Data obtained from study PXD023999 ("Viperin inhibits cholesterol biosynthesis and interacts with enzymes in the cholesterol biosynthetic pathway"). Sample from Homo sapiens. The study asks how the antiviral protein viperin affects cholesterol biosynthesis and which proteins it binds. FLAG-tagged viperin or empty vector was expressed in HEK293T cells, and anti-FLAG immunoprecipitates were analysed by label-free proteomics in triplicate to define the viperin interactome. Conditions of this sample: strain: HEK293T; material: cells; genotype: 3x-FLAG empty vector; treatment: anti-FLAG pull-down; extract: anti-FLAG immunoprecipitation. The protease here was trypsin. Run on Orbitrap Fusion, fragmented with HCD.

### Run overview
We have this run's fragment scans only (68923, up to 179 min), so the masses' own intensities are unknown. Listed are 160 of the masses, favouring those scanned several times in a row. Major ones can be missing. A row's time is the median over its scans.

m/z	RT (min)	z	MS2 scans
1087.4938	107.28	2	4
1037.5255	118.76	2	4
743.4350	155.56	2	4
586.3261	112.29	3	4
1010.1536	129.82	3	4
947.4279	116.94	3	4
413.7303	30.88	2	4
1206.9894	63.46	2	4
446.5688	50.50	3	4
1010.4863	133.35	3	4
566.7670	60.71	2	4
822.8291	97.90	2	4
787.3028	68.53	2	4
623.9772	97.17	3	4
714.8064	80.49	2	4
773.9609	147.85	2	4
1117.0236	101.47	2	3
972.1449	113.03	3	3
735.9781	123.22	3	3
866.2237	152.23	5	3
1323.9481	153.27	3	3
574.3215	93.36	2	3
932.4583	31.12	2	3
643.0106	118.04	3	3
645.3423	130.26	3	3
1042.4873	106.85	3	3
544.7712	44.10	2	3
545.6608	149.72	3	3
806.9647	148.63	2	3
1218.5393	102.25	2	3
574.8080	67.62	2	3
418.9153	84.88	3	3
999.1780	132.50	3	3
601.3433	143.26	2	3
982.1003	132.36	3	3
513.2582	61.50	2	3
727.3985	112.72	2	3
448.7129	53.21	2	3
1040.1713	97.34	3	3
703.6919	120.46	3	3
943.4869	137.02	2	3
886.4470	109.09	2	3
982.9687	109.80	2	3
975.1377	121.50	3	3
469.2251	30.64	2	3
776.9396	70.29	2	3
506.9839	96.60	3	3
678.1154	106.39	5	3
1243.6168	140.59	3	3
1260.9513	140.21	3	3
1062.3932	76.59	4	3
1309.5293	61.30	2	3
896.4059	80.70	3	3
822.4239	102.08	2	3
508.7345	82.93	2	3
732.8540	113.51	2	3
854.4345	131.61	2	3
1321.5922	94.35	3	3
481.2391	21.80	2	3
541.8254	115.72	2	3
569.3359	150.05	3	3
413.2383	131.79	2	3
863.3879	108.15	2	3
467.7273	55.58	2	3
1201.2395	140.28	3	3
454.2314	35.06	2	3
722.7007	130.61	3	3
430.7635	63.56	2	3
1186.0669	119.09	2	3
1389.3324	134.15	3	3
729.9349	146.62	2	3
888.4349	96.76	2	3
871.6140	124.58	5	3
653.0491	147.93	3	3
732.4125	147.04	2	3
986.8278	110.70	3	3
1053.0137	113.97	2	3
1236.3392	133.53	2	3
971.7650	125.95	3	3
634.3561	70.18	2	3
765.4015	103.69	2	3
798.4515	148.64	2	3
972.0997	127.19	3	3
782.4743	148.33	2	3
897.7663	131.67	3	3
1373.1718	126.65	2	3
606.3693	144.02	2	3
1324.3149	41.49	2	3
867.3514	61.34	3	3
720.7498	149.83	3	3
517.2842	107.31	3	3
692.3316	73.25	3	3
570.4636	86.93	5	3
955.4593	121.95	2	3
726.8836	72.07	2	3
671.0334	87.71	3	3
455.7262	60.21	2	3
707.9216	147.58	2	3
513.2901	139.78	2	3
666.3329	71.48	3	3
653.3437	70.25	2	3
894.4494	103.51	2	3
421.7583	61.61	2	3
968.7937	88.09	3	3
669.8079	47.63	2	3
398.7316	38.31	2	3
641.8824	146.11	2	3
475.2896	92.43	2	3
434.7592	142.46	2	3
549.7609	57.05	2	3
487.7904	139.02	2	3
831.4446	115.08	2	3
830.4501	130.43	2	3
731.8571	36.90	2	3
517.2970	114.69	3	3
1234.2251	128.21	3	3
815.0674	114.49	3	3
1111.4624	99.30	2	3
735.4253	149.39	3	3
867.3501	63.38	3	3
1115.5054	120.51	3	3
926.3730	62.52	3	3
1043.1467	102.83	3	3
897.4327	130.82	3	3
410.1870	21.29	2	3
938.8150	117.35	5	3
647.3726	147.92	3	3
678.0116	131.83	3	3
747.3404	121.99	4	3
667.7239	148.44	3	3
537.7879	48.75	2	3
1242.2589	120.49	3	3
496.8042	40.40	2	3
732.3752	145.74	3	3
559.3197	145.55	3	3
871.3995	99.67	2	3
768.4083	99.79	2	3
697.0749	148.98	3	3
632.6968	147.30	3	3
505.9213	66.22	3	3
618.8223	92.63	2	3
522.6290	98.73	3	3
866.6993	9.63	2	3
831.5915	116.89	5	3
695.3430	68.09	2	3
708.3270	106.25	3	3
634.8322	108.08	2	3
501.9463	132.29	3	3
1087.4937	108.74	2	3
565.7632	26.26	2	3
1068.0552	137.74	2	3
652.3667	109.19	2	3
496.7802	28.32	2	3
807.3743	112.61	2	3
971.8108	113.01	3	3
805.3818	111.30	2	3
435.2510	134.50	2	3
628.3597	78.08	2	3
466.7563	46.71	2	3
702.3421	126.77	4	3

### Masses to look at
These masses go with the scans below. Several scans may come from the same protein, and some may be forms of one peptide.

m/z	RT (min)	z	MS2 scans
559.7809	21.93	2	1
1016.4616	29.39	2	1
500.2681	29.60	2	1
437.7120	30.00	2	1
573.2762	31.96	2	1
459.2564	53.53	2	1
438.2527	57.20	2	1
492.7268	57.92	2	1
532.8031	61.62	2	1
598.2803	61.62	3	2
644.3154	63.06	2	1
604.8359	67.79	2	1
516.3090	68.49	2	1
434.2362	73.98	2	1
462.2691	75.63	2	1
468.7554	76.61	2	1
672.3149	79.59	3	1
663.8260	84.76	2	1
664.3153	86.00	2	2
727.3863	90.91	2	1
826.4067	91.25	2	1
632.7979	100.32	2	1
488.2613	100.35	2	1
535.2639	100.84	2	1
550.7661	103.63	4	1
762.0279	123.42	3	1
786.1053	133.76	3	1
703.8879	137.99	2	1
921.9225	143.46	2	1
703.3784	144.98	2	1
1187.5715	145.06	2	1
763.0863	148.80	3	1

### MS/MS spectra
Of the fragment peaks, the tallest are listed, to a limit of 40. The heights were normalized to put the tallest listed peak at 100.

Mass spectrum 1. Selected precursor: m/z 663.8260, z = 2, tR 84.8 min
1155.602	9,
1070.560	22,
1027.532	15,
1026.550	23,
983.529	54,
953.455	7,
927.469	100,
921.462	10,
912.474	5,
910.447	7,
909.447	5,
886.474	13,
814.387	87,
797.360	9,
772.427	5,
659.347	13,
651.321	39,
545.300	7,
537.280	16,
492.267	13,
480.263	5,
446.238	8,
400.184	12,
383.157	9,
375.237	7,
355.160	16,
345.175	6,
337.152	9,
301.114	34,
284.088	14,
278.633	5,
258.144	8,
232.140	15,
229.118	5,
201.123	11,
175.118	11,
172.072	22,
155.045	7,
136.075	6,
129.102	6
Ranking:
  GNEVLYNGFTGR, 99%
Fragment annotation: Imm-Y = 136.08; b2-NH3 = 155.05; b2 = 172.07; y1 = 175.12; internal EV-CO = 201.12; internal EV = 229.12; y2 = 232.14; b3-NH3 = 284.09; b3 = 301.11; b4-NH3 = 383.16; b4 = 400.18; y4 = 480.26; y5 = 537.28; y6 = 651.32; y7-NH3 = 797.36; y7 = 814.39; y8-H2O = 909.45; y8-NH3 = 910.45; y8 = 927.47; y9 = 1026.55
Likely co-fragmented peptide: SGISPNLNVVDGR (2+), giving b3 = 258.14; b4 = 345.18; y4 = 446.24; y6 = 659.35; y7 = 772.43; y8 = 886.47; y9 = 983.53; y10 = 1070.56

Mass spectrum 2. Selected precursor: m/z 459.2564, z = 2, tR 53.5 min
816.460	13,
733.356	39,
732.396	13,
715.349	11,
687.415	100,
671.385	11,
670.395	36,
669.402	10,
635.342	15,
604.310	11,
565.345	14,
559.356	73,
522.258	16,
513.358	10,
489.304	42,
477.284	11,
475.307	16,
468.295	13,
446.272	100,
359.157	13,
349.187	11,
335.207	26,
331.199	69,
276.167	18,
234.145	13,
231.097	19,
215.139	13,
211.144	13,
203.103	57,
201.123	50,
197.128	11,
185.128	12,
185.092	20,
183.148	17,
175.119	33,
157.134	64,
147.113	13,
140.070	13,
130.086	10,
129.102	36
Ranking:
  TEQLGLTR, 99%
Fragment annotation: y1 = 175.12; internal LT-H2O = 197.13; a2 = 203.10; internal LT = 215.14; b2 = 231.10; y2 = 276.17; y6-H2O 2+ = 335.21; b3 = 359.16; y4 = 446.27; y5 = 559.36; y6-H2O = 669.40; y6-NH3 = 670.40; y6 = 687.42; y7 = 816.46

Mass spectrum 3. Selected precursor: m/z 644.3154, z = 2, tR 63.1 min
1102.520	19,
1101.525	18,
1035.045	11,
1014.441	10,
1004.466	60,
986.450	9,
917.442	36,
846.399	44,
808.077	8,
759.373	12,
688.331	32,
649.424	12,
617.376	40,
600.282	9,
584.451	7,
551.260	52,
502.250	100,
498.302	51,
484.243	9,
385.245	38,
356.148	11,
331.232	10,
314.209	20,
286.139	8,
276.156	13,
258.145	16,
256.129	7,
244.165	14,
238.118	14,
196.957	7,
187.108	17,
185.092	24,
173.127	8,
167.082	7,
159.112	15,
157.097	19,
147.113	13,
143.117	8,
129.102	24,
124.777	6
Ranking:
  VSPSASAWPEEK, 99%
Fragment annotation: y1-H2O = 129.10; y1 = 147.11; internal SP-CO = 157.10; a2 = 159.11; internal SP-H2O = 167.08; internal SP = 185.09; b2 = 187.11; internal PSA-H2O = 238.12; internal PSA = 256.13; y2-H2O = 258.15; y2 = 276.16; internal PEE = 356.15; y4-H2O = 484.24; y4 = 502.25; y10 2+ = 551.26; internal PSASAW = 600.28; y5 = 688.33; y6 = 759.37; y7 = 846.40; y8 = 917.44; y9-H2O = 986.45; y9 = 1004.47; y10 = 1101.53; y10 M+1 = 1102.52

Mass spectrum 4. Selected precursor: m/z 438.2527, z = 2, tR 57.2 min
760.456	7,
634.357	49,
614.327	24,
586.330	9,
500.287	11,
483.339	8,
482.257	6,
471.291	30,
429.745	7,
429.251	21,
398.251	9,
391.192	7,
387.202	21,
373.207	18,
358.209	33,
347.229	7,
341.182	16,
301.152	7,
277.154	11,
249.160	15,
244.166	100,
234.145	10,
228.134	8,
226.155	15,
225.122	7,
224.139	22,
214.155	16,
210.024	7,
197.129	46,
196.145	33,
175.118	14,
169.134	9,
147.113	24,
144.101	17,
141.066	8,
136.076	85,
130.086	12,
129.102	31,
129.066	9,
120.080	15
Ranking:
  QLYLNPK, 99%
Fragment annotation: y1-H2O = 129.10; y1-NH3 = 130.09; Imm-Y = 136.08; y1 = 147.11; a2 = 214.16; b2-H2O = 224.14; b2-NH3 = 225.12; y2-H2O = 226.16; internal LN = 228.13; y2 = 244.17; internal LY-CO = 249.16; internal LY = 277.15; y3-NH3 = 341.18; y3 = 358.21; b3-H2O = 387.20; p-H2O 2+ = 429.25; y4 = 471.29; b4-H2O = 500.29; b5-H2O = 614.33; y5 = 634.36

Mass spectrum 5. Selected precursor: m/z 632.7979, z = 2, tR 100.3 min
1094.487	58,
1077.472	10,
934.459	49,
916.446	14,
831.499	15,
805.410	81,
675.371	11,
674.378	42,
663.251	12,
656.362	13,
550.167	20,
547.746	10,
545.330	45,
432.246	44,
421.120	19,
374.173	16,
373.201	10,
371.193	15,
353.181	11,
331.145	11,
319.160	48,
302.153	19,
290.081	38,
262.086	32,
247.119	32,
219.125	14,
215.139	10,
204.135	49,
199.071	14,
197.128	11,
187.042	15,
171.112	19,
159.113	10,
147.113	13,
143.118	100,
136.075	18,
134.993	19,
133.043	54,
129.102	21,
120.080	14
Ranking:
  GIC[Carbamidomethyl]EMELLDGK, 99%
Fragment annotation: y1-H2O = 129.10; Imm-C(cam) = 133.04; a2 = 143.12; y1 = 147.11; b2 = 171.11; y2 = 204.14; internal C[Carbamidomethyl]E-CO = 262.09; internal C[Carbamidomethyl]E = 290.08; y3 = 319.16; b3 = 331.15; internal MEL = 374.17; internal C[Carbamidomethyl]EM = 421.12; y4 = 432.25; y5 = 545.33; y9 2+ = 547.75; internal C[Carbamidomethyl]EME = 550.17; y6-H2O = 656.36; y6 = 674.38; y7 = 805.41; y8-H2O = 916.45; y8 = 934.46; y9-NH3 = 1077.47; y9 = 1094.49

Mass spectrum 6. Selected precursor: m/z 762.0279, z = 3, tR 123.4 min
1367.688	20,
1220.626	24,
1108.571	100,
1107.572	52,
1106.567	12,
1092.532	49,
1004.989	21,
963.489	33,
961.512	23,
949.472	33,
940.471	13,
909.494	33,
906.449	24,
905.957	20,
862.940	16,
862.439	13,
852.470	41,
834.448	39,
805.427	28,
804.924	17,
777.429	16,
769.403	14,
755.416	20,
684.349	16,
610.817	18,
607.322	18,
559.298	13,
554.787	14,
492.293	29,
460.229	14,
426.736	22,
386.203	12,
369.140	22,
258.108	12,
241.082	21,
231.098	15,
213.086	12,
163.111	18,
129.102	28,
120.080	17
Ranking:
  EEQSSDAGLFKEEGGLDFLGR, 99%
Fragment annotation: Imm-F = 120.08; a2 = 231.10; b2-H2O = 241.08; internal EQ = 258.11; b3-H2O = 369.14; y4 = 492.29; y5 = 607.32; y11 2+ = 610.82; y12 2+ = 684.35; y14 2+ = 769.40; y7 = 777.43; y15 2+ = 804.92; y15 2+ M+1 = 805.43; y8 = 834.45; y16 2+ = 862.44; y16 2+ M+1 = 862.94; y17 2+ = 905.96; y18-H2O 2+ = 940.47; y18 2+ = 949.47; y9 = 963.49; y19-NH3 2+ = 1004.99; y10 = 1092.53; y11 = 1220.63; y12 = 1367.69

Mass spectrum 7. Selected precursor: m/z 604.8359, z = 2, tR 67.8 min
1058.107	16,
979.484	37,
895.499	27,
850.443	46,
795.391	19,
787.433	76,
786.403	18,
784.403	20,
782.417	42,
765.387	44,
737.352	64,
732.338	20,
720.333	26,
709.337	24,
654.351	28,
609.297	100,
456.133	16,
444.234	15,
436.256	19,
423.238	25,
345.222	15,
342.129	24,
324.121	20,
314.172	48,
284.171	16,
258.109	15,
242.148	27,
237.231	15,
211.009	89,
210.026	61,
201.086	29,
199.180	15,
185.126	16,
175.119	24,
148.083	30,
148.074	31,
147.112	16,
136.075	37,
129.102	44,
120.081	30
Ranking:
  EALIQELQHK, 99%
Fragment annotation: y1-H2O = 129.10; y1 = 147.11; b2 = 201.09; y2 = 284.17; b3 = 314.17; y5 = 654.35; y6-NH3 = 765.39; y6 = 782.42; y7 = 895.50

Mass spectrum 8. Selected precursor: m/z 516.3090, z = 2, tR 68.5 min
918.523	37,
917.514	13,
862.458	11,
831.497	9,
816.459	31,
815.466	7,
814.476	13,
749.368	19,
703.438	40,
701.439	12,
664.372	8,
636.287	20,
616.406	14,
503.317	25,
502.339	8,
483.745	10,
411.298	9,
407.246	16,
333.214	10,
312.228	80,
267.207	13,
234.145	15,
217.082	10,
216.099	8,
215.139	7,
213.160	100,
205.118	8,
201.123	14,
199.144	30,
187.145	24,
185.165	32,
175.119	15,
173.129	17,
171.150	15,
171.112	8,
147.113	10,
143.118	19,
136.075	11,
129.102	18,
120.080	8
Ranking:
  LSQSLGLVSK, 99%
Fragment annotation: y1-H2O = 129.10; y1 = 147.11; a2 = 173.13; b2 = 201.12; y2 = 234.15; y3 = 333.21; y8-H2O 2+ = 407.25; y5 = 503.32; y6 = 616.41; y7 = 703.44; y8-NH3 = 814.48; y8 = 831.50; y9 = 918.52

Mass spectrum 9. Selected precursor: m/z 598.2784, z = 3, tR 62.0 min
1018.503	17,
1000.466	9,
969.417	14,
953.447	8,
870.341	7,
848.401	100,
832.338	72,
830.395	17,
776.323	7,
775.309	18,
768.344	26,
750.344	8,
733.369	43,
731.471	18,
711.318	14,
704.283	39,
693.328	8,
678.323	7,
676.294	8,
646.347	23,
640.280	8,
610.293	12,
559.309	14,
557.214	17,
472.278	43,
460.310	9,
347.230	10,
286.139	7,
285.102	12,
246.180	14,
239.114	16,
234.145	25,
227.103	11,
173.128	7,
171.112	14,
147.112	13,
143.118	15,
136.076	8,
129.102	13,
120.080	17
Ranking:
  M[Oxidation]HGGTGFAGIDSSSPEVK, 95%
Fragment annotation: Imm-F = 120.08; y1-H2O = 129.10; internal GI-CO = 143.12; y1 = 147.11; internal GI = 171.11; internal PE = 227.10; y2 = 246.18; b2 = 285.10; internal GID = 286.14; y4 = 472.28; b6 = 557.21; y5 = 559.31; y12-NH3 2+ = 610.29; b7-CH4SO = 640.28; y6 = 646.35; b7 = 704.28; b8-CH4SO = 711.32; y7 = 733.37; b9-CH4SO = 768.34; b8 = 775.31; y8-H2O = 830.40; b9 = 832.34; y8 = 848.40; y10 = 1018.50

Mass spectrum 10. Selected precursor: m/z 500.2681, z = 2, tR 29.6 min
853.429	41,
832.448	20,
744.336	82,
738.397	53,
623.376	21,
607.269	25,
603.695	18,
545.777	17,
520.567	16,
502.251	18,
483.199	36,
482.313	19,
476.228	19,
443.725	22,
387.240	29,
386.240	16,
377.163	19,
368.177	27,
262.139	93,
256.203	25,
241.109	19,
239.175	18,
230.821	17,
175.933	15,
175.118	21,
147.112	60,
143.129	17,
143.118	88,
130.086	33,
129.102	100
Ranking:
  LK[Methyl]HMVDDK, 90%
Fragment annotation: y1-H2O = 129.10; y1-NH3 = 130.09; y1 = 147.11; b2-NH3 = 239.18; b2 = 256.20; y2 = 262.14; internal HMV = 368.18; y3 = 377.16; y7 2+ = 443.73; y4 = 476.23; internal HMVD = 483.20; y5 = 607.27; b5 = 623.38; b6 = 738.40; y6 = 744.34; b7 = 853.43

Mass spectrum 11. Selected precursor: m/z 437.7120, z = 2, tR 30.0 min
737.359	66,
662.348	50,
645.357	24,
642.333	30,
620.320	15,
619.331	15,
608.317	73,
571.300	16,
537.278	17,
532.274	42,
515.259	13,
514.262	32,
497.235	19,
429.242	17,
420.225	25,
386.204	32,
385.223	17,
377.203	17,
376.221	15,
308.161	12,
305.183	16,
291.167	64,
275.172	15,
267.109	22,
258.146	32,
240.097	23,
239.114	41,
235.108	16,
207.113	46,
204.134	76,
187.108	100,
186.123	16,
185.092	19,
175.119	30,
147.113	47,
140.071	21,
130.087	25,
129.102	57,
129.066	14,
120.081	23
Ranking:
  HEASGFAR, 98%
Fragment annotation: Imm-F = 120.08; y1 = 175.12; a2 = 239.11; b2 = 267.11; y5 = 537.28; y6 = 608.32; y7 = 737.36

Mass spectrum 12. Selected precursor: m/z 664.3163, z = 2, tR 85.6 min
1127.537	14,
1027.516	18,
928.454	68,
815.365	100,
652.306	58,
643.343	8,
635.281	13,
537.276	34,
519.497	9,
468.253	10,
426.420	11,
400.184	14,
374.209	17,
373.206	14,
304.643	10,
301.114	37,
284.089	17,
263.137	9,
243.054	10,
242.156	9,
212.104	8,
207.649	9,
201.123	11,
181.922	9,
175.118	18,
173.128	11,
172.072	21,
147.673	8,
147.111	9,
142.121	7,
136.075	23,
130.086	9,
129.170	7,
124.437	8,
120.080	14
Compared with scan 1, the neutral mass is about 0.98 Da heavier. Shared peaks include that scan's b2, b3, b4, y1 and y5. Moved by the same mass: scan 1's y6 to 652.31, y7 to 815.37, y8 to 928.45, y9 to 1027.52.
Ranking:
  GNEVLYN[Deamidated]GFTGR, 98%
Fragment annotation: Imm-F = 120.08; Imm-Y = 136.08; b2 = 172.07; y1 = 175.12; b3-NH3 = 284.09; b3 = 301.11; b4 = 400.18; y5 = 537.28; y6-NH3 = 635.28; y6 = 652.31; y7 = 815.37; y8 = 928.45; y9 = 1027.52

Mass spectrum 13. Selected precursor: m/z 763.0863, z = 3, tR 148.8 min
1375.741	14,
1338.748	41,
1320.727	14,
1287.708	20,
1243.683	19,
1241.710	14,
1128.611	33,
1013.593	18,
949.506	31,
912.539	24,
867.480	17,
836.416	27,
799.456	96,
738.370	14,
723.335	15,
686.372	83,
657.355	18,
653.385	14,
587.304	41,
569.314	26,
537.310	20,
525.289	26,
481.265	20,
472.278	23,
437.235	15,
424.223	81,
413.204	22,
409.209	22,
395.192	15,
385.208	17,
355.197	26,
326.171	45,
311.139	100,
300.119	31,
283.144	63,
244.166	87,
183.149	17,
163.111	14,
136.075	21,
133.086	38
Ranking:
  YFILPDSLPLDTLLVDVEPK, 99%
Fragment annotation: Imm-Y = 136.08; y2 = 244.17; a2 = 283.14; internal PDS = 300.12; b2 = 311.14; internal LPD = 326.17; y3-H2O = 355.20; internal LPDS = 413.20; b3 = 424.22; y4 = 472.28; b4 = 537.31; y5 = 587.30; internal PLDTLL = 653.39; y6 = 686.37; y7 = 799.46; b7 = 836.42; y8 = 912.54; b8 = 949.51; y9 = 1013.59; y10 = 1128.61; y11 = 1241.71; y12-H2O = 1320.73; y12 = 1338.75

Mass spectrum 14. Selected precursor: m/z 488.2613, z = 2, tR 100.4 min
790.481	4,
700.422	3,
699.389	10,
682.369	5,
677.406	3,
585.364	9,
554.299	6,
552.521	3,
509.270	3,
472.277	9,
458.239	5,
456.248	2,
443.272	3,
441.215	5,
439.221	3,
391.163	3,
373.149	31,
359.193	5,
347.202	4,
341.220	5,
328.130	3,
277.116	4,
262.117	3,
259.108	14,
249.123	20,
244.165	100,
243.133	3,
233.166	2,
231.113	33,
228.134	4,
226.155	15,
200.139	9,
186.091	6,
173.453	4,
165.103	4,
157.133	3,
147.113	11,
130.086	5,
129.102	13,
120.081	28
Ranking:
  EFNLLDPK, 99%
Fragment annotation: Imm-F = 120.08; y1-H2O = 129.10; y1-NH3 = 130.09; y1 = 147.11; internal NL-CO = 200.14; y2-H2O = 226.16; internal NL = 228.13; y2 = 244.17; a2 = 249.12; b2-H2O = 259.11; internal FN = 262.12; b2 = 277.12; internal NLL = 341.22; y3 = 359.19; b3-H2O = 373.15; b3 = 391.16; internal NLLD = 456.25; y4 = 472.28; y5 = 585.36

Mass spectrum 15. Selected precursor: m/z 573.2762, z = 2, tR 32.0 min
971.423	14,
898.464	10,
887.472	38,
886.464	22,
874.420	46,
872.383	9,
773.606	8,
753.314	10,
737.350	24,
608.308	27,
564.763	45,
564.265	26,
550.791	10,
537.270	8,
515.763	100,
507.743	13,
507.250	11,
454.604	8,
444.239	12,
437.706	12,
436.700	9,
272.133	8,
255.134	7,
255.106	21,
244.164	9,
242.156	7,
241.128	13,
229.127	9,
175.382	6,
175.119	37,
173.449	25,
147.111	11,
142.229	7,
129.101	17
Compared with scan 11, this peptide measures about 271.13 Da heavier. Shared peaks include scan 11's y1, y5, y6 and y7.
Ranking:
  DRHEASGFAR, 99%
Fragment annotation: y1 = 175.12; y2-NH3 = 229.13; b2-NH3 = 255.11; b2 = 272.13; y8 2+ = 437.71; y9-NH3 2+ = 507.25; y9 2+ = 515.76; y5 = 537.27; p-H2O 2+ = 564.27; p-NH3 2+ = 564.76; y6 = 608.31; y7 = 737.35; b7 = 753.31; y8 = 874.42; b9 = 971.42

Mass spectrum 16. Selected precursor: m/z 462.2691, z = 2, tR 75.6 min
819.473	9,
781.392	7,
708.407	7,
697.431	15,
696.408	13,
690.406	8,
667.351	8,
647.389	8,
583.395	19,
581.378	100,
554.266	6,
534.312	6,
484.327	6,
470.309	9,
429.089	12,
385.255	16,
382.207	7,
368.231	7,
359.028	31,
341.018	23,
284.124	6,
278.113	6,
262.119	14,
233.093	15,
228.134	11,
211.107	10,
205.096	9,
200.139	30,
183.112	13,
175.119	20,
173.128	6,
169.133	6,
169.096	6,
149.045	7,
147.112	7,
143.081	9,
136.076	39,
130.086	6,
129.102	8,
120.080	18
Ranking:
  NLDPVPLR, 99%
Fragment annotation: y1 = 175.12; a2 = 200.14; b2-NH3 = 211.11; b2 = 228.13; y3-NH3 = 368.23; y3 = 385.26; y4 = 484.33; y5 = 581.38; y6 = 696.41

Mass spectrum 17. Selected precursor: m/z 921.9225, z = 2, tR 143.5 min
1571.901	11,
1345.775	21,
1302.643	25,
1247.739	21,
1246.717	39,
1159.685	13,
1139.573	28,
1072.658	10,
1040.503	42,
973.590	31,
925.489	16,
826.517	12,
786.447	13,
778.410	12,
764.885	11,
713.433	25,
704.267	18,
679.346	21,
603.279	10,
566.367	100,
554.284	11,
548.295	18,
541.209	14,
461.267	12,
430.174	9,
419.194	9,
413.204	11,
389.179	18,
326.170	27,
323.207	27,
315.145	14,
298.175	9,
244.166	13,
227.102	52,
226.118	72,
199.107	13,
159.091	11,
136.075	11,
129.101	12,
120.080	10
Ranking:
  C[Carbamidomethyl]TAPQ[Ammonia-loss]YVDFVMSSVQK, 85%
Fragment annotation: Imm-F = 120.08; y1-H2O = 129.10; Imm-Y = 136.08; b4 = 430.17; y4 = 461.27; b5 = 541.21; y5 = 548.30; y6 = 679.35; b6 = 704.27; y7 = 778.41; y8 = 925.49; y9 = 1040.50; y10 = 1139.57; y11 = 1302.64

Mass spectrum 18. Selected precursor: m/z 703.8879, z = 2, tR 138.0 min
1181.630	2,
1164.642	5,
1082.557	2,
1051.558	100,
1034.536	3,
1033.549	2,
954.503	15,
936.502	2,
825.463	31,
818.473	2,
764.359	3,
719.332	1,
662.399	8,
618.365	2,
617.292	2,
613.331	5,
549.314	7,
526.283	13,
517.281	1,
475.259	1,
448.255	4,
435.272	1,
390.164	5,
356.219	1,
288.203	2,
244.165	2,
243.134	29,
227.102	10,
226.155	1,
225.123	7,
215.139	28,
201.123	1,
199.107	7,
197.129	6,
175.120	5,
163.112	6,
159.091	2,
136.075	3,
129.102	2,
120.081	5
Ranking:
  ELIPEYLNFIR, 99%
Fragment annotation: Imm-F = 120.08; Imm-Y = 136.08; y1 = 175.12; internal PE-CO = 199.11; a2 = 215.14; b2-H2O = 225.12; internal PE = 227.10; b2 = 243.13; y2 = 288.20; b3 = 356.22; internal PEY = 390.16; y3 = 435.27; y8-H2O 2+ = 517.28; y8 2+ = 526.28; y4 = 549.31; internal PEYLN = 617.29; y5 = 662.40; internal PEYLNF = 764.36; y6 = 825.46; y7-H2O = 936.50; y7 = 954.50; y8-H2O = 1033.55; y8-NH3 = 1034.54; y8 = 1051.56; y9 = 1164.64

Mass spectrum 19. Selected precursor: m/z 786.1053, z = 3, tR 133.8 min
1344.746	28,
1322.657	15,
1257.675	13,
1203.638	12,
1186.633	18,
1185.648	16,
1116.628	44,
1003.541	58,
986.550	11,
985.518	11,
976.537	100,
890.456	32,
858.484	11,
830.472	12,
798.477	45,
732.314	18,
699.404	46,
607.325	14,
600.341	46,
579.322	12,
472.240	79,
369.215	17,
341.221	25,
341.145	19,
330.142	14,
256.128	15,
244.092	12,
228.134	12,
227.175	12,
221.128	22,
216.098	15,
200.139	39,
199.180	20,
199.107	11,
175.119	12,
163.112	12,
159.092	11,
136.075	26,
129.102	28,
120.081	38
Ranking:
  LLQDHPWLLSQNLVVKPDQL, 99%
Fragment annotation: Imm-W = 159.09; a2 = 199.18; internal NL-CO = 200.14; internal SQ = 216.10; b2 = 227.18; internal NL = 228.13; internal QD = 244.09; internal SQN = 330.14; internal PDQ = 341.15; y4 = 472.24; y5 = 600.34; b5 = 607.33; y6 = 699.40; y7 = 798.48; b7 = 890.46; b8-H2O = 985.52; b8 = 1003.54; b9 = 1116.63; b10-H2O = 1185.65; b10-NH3 = 1186.63; b10 = 1203.64

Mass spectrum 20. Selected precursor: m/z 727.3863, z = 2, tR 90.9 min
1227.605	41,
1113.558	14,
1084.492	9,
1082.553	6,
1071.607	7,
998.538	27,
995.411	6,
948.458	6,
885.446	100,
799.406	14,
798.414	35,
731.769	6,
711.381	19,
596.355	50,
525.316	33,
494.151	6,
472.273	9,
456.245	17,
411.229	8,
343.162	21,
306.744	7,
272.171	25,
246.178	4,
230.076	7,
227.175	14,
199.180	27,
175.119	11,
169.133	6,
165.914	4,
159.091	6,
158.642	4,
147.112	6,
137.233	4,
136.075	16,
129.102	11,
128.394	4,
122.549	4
Ranking:
  ILNDLSSDAPGVPR, 99%
Fragment annotation: y1 = 175.12; a2 = 199.18; b2 = 227.18; internal ND = 230.08; y2 = 272.17; internal LND = 343.16; y4-NH3 = 411.23; b4 = 456.25; y5 = 525.32; y6 = 596.36; y7 = 711.38; y8 = 798.41; y9 = 885.45; y10 = 998.54; y11 = 1113.56; y12 = 1227.61

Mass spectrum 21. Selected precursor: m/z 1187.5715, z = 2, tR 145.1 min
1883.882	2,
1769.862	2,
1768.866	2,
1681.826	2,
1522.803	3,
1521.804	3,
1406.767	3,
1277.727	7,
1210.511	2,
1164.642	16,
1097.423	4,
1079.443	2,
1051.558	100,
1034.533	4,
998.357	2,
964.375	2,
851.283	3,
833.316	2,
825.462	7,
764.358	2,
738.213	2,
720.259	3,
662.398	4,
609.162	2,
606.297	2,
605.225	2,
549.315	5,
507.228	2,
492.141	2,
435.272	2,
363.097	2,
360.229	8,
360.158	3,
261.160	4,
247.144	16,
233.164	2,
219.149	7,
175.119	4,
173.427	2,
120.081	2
Relative to scan 18, the neutral mass is about 967.37 Da heavier. Recurring here: scan 18's y1, y3, y4, y5, y6, y8 and y9. Moved by the same mass: that scan's b2 to 1210.51 (b10 here).
Ranking:
  VFIMDSC[Carbamidomethyl]DELIPEYLNFIR, 99%
Fragment annotation: Imm-F = 120.08; y1 = 175.12; a2 = 219.15; internal FI-CO = 233.16; b2 = 247.14; internal FI = 261.16; internal IMD = 360.16; b3 = 360.23; internal DSC[Carbamidomethyl] = 363.10; y3 = 435.27; internal SC[Carbamidomethyl]DE = 492.14; internal FIMD = 507.23; y4 = 549.32; b5 = 606.30; y5 = 662.40; internal PEYLNF = 764.36; y6 = 825.46; y8-NH3 = 1034.53; y8 = 1051.56; b9 = 1097.42; y9 = 1164.64; b10 = 1210.51; y10 = 1277.73; y11 = 1406.77; y12 = 1521.80; y12 M+1 = 1522.80; y13 = 1681.83; y14 = 1768.87; y14 M+1 = 1769.86; y15 = 1883.88

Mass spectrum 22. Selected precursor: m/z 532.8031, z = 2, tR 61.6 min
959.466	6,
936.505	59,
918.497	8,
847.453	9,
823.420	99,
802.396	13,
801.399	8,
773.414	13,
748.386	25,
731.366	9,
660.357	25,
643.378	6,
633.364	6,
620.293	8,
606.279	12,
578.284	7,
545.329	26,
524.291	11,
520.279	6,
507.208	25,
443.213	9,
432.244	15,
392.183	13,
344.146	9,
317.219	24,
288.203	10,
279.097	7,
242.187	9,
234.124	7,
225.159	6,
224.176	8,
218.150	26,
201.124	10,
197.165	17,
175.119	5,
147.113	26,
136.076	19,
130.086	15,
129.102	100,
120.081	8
Ranking:
  KLYDIDVAK, 99%
Fragment annotation: y1-H2O = 129.10; y1-NH3 = 130.09; Imm-Y = 136.08; y1 = 147.11; y2-NH3 = 201.12; y2 = 218.15; b2-H2O = 224.18; b2-NH3 = 225.16; b2 = 242.19; internal YD = 279.10; y3 = 317.22; internal DID = 344.15; internal LYD = 392.18; y4 = 432.24; internal DIDV = 443.21; internal YDID = 507.21; b4 = 520.28; p-NH3 2+ = 524.29; y5 = 545.33; b5 = 633.36; y6 = 660.36; b6-NH3 = 731.37; b6 = 748.39; y7 = 823.42; b7 = 847.45; b8 = 918.50; y8 = 936.51

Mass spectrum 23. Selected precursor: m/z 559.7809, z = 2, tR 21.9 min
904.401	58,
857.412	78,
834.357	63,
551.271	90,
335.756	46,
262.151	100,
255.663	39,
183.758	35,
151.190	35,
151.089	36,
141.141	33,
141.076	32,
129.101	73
Ranking:
  KREEGQESR, 90%
Fragment annotation: y2 = 262.15; p-NH3 2+ = 551.27; y7 = 834.36; b7 = 857.41

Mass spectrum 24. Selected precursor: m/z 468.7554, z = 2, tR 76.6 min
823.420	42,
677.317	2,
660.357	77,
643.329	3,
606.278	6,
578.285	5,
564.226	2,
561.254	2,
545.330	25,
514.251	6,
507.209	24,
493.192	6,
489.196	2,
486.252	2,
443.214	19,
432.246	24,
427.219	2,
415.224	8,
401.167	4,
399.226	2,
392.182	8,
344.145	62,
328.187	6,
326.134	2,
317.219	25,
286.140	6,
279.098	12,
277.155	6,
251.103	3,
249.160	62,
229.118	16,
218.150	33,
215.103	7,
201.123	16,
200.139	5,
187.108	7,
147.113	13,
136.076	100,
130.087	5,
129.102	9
Relative to scan 22, this peptide measures about 128.10 Da lighter. Shared peaks include that scan's y1, y2, y3, y4, y5, y6 and y7. Moved by the same mass: scan 22's b4 to 392.18 (b3 here).
Ranking:
  LYDIDVAK, 99%
Fragment annotation: y1-H2O = 129.10; y1-NH3 = 130.09; Imm-Y = 136.08; y1 = 147.11; internal DV-CO = 187.11; y2-H2O = 200.14; y2-NH3 = 201.12; internal DV = 215.10; y2 = 218.15; internal DI = 229.12; a2 = 249.16; internal YD-CO = 251.10; b2 = 277.16; internal YD = 279.10; internal DVA = 286.14; y3 = 317.22; internal IDV = 328.19; internal DID = 344.15; b3 = 392.18; internal IDVA = 399.23; y4 = 432.25; internal DIDV = 443.21; internal YDID = 507.21; y5 = 545.33; y6-NH3 = 643.33; y6 = 660.36; y7 = 823.42

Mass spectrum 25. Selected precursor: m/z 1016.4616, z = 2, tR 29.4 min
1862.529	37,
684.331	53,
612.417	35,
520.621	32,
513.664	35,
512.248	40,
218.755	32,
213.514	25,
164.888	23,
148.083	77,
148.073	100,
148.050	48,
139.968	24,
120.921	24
Ranking:
  FESRSGGYGGSRDYYSSR as its M+1 isotope, 60%
Fragment annotation: y4 = 512.25

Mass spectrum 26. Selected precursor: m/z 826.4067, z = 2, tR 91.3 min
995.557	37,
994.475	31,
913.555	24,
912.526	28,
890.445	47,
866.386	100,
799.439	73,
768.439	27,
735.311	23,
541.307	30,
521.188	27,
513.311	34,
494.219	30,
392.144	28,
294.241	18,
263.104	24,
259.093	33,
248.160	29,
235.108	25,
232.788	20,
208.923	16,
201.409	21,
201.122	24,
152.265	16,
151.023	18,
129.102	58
Ranking:
  DFEELKAEEVDVTK, 90%
Fragment annotation: y1-H2O = 129.10; a2 = 235.11; y2 = 248.16; b2 = 263.10; b3 = 392.14; b4 = 521.19; y8 = 890.45

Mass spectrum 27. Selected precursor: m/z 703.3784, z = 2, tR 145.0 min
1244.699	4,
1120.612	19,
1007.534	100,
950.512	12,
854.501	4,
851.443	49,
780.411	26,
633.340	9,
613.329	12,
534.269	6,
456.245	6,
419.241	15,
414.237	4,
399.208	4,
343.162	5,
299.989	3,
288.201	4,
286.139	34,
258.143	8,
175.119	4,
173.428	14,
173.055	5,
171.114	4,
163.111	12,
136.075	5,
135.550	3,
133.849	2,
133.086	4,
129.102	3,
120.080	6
Ranking:
  DGLIGVAFVDMLR, 99%
Fragment annotation: Imm-F = 120.08; internal GL = 171.11; b2 = 173.06; y1 = 175.12; a3 = 258.14; b3 = 286.14; y2 = 288.20; y3 = 419.24; b5 = 456.25; y4 = 534.27; y5 = 633.34; y6 = 780.41; y7 = 851.44; y8 = 950.51; y9 = 1007.53; y10 = 1120.61

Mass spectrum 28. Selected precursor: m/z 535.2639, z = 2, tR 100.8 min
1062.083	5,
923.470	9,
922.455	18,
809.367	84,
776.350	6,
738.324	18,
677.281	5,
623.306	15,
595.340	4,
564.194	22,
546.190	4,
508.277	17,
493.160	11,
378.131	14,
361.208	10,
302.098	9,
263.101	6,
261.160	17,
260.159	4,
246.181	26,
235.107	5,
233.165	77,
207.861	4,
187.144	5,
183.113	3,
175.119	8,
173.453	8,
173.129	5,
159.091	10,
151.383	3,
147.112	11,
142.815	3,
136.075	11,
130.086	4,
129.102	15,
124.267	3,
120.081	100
Ranking:
  FLADDFDVK, 99%
Fragment annotation: Imm-F = 120.08; y1-H2O = 129.10; y1-NH3 = 130.09; y1 = 147.11; a2 = 233.17; internal DF-CO = 235.11; y2 = 246.18; b2 = 261.16; internal DF = 263.10; internal ADD = 302.10; y3 = 361.21; internal DDF = 378.13; internal DDFD = 493.16; y4 = 508.28; y5 = 623.31; y6 = 738.32; y7 = 809.37; y8 = 922.46

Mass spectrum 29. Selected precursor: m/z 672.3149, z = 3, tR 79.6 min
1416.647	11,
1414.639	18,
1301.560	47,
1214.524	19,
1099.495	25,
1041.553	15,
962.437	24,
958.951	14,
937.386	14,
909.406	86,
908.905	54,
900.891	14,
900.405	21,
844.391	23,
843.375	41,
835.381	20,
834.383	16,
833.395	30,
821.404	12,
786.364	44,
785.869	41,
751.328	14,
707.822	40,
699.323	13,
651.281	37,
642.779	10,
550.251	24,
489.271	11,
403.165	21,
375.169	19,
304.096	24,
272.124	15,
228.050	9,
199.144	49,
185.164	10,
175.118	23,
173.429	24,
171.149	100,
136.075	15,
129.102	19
Ranking:
  VVMDGVISDHEC[Carbamidomethyl]QELQR, 99%
Fragment annotation: a2 = 171.15; y1 = 175.12; b2 = 199.14; internal DGV = 272.12; internal MDG = 304.10; internal VMDG = 403.17; y8 2+ = 550.25; y10 2+ = 651.28; y11 2+ = 707.82; y13 2+ = 785.87; y13 2+ M+1 = 786.36; y6 = 833.40; y14-H2O 2+ = 834.38; y14 2+ = 843.38; y15 2+ = 908.91; y15 2+ M+1 = 909.41; y7 = 962.44; y8 = 1099.50; y9 = 1214.52; y10 = 1301.56; y11 = 1414.64

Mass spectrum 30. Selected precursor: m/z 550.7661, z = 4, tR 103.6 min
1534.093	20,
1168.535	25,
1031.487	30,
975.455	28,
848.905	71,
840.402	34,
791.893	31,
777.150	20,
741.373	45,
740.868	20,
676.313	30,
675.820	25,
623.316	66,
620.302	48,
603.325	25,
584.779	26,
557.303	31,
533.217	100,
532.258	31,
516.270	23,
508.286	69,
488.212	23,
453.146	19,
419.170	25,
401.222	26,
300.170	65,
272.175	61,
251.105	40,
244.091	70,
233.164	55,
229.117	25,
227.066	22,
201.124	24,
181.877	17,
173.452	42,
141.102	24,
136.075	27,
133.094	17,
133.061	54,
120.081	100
Ranking:
  DQFLDTLQAHGHDVN[Deamidated]SFVR, 90%
Fragment annotation: Imm-F = 120.08; b2-NH3 = 227.07; b2 = 244.09; y4 = 508.29; y10 2+ = 584.78; y11 2+ = 620.30; y5 = 623.32; y12-NH3 2+ = 675.82; y13 2+ = 740.87; y15-NH3 2+ = 840.40; y15 2+ = 848.91; y9 = 1031.49; y10 = 1168.54

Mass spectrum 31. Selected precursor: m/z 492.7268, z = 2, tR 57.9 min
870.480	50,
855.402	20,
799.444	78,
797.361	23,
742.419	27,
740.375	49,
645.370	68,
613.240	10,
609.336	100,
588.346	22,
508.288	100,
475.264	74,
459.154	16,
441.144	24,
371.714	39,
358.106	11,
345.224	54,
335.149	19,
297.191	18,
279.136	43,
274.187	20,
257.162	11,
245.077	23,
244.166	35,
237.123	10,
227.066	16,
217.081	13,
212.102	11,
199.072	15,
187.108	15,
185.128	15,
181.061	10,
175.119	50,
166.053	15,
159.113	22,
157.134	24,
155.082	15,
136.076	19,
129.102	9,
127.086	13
Ranking:
  EDMTYAVR, 99%
Fragment annotation: Imm-Y = 136.08; y1 = 175.12; a2 = 217.08; b2-H2O = 227.07; b2 = 245.08; y2-NH3 = 257.16; y2 = 274.19; y3 = 345.22; b3-H2O = 358.11; b4-H2O = 459.15; y4 = 508.29; y5 = 609.34; y6 = 740.38; y7 = 855.40
Likely co-fragmented peptide: IAGPGLGSGVR (2+), giving b2 = 185.13; y5 = 475.26; y6 = 588.35; y7 = 645.37; y8 = 742.42; y9 = 799.44; y10 = 870.48

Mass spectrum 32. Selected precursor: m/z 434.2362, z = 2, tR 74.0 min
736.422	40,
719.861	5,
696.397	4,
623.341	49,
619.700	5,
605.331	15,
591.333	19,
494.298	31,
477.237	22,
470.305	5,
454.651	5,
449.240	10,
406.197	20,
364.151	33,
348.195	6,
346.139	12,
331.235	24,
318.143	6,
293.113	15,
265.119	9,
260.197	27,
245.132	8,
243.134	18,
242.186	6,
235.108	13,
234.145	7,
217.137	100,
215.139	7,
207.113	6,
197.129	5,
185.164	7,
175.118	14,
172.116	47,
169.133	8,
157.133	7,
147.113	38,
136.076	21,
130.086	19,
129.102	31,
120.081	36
Ranking:
  MLEYALK, 99%
Fragment annotation: y1-H2O = 129.10; y1-NH3 = 130.09; Imm-Y = 136.08; y1 = 147.11; internal YA-CO = 207.11; internal LE-CO = 215.14; a2 = 217.14; internal YA = 235.11; y2-H2O = 242.19; internal LE = 243.13; b2 = 245.13; y2 = 260.20; internal EY-CO = 265.12; internal EY = 293.11; y3 = 331.24; internal EYA-H2O = 346.14; internal YAL = 348.20; internal EYA = 364.15; internal LEY = 406.20; internal LEYA = 477.24; y4 = 494.30; y5-H2O = 605.33; y5 = 623.34; y6 = 736.42

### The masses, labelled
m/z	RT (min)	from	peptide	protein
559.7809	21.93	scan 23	KREEGQESR	RBM6
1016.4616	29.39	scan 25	FESRSGGYGGSRDYYSSR as its M+1 isotope (uncertain)	CIRBP, if the peptide is right
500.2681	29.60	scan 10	LK[Methyl]HMVDDK	POLR2B
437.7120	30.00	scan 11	HEASGFAR	RBM17
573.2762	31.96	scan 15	DRHEASGFAR	RBM17
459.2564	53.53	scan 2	TEQLGLTR	WDR12
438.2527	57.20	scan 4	QLYLNPK	NCAPD2
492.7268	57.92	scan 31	EDMTYAVR	SRSF1
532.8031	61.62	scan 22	KLYDIDVAK	RPL23A
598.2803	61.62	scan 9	M[Oxidation]HGGTGFAGIDSSSPEVK	PCBP1
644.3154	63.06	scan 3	VSPSASAWPEEK	QPCT
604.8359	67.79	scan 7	EALIQELQHK	KIF15
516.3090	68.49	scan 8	LSQSLGLVSK	YTHDC2
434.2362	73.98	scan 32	MLEYALK	STRN (or a close relative)
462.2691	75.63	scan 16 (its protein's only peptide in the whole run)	NLDPVPLR	USP34 (rests on one peptide)
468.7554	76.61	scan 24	LYDIDVAK	RPL23A
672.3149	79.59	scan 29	VVMDGVISDHEC[Carbamidomethyl]QELQR	P3H1
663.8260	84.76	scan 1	GNEVLYNGFTGR	POLR2B
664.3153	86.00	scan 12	GNEVLYN[Deamidated]GFTGR	POLR2B
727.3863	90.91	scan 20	ILNDLSSDAPGVPR	CREB1
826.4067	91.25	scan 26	DFEELKAEEVDVTK	MAP1B
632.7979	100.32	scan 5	GIC[Carbamidomethyl]EMELLDGK	NCAPD2
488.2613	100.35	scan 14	EFNLLDPK	MOB2
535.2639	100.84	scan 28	FLADDFDVK	COG7
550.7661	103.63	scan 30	DQFLDTLQAHGHDVN[Deamidated]SFVR	NCAPD2
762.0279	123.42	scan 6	EEQSSDAGLFKEEGGLDFLGR	RBM6
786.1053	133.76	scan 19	LLQDHPWLLSQNLVVKPDQL	ACLY
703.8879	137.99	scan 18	ELIPEYLNFIR	HSP90AB1 (or a close relative)
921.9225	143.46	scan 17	C[Carbamidomethyl]TAPQ[Ammonia-loss]YVDFVMSSVQK	MOB2
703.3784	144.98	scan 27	DGLIGVAFVDMLR	ACLY
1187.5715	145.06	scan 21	VFIMDSC[Carbamidomethyl]DELIPEYLNFIR	HSP90AB1
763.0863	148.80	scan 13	YFILPDSLPLDTLLVDVEPK	SNRPD1

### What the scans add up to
- Scans 1, 10 and 12: 2 peptides of DNA-directed RNA polymerase II subunit RPB2 (POLR2B, P30876). These scans cover residues 1024-1035 and 1051-1058 of its 1174 residues.
- Scans 4, 5 and 30: 3 peptides of Condensin complex subunit 1 (NCAPD2, Q15021). These scans cover residues 363-381, 699-705 and 998-1008 of its 1401 residues.
- Scans 6 and 23: 2 peptides of RNA-binding protein 6 (RBM6, P78332). These scans cover residues 376-396 and 606-614 of its 1123 residues.
- Scans 11 and 15: 2 peptides of Splicing factor 45 (RBM17, Q96I25). These scans cover residues 140-149 of its 401 residues.
- Scans 14 and 17: 2 peptides of MOB kinase activator 2 (MOB2, Q70IA6). These scans cover residues 105-120 and 188-195 of its 237 residues.
- Scans 18 and 21: 2 peptides of Heat shock protein HSP 90-beta (HSP90AB1, P08238). These scans cover residues 360-378 of its 724 residues. 1 of the peptides could also come from a close relative.
- Scans 19 and 27: 2 peptides of ATP-citrate synthase (ACLY, P53396). These scans cover residues 43-62 and 1026-1038 of its 1101 residues.
- Scans 22 and 24: 2 peptides of Large ribosomal subunit protein uL23 (RPL23A, P62750). These scans cover residues 115-123 of its 156 residues.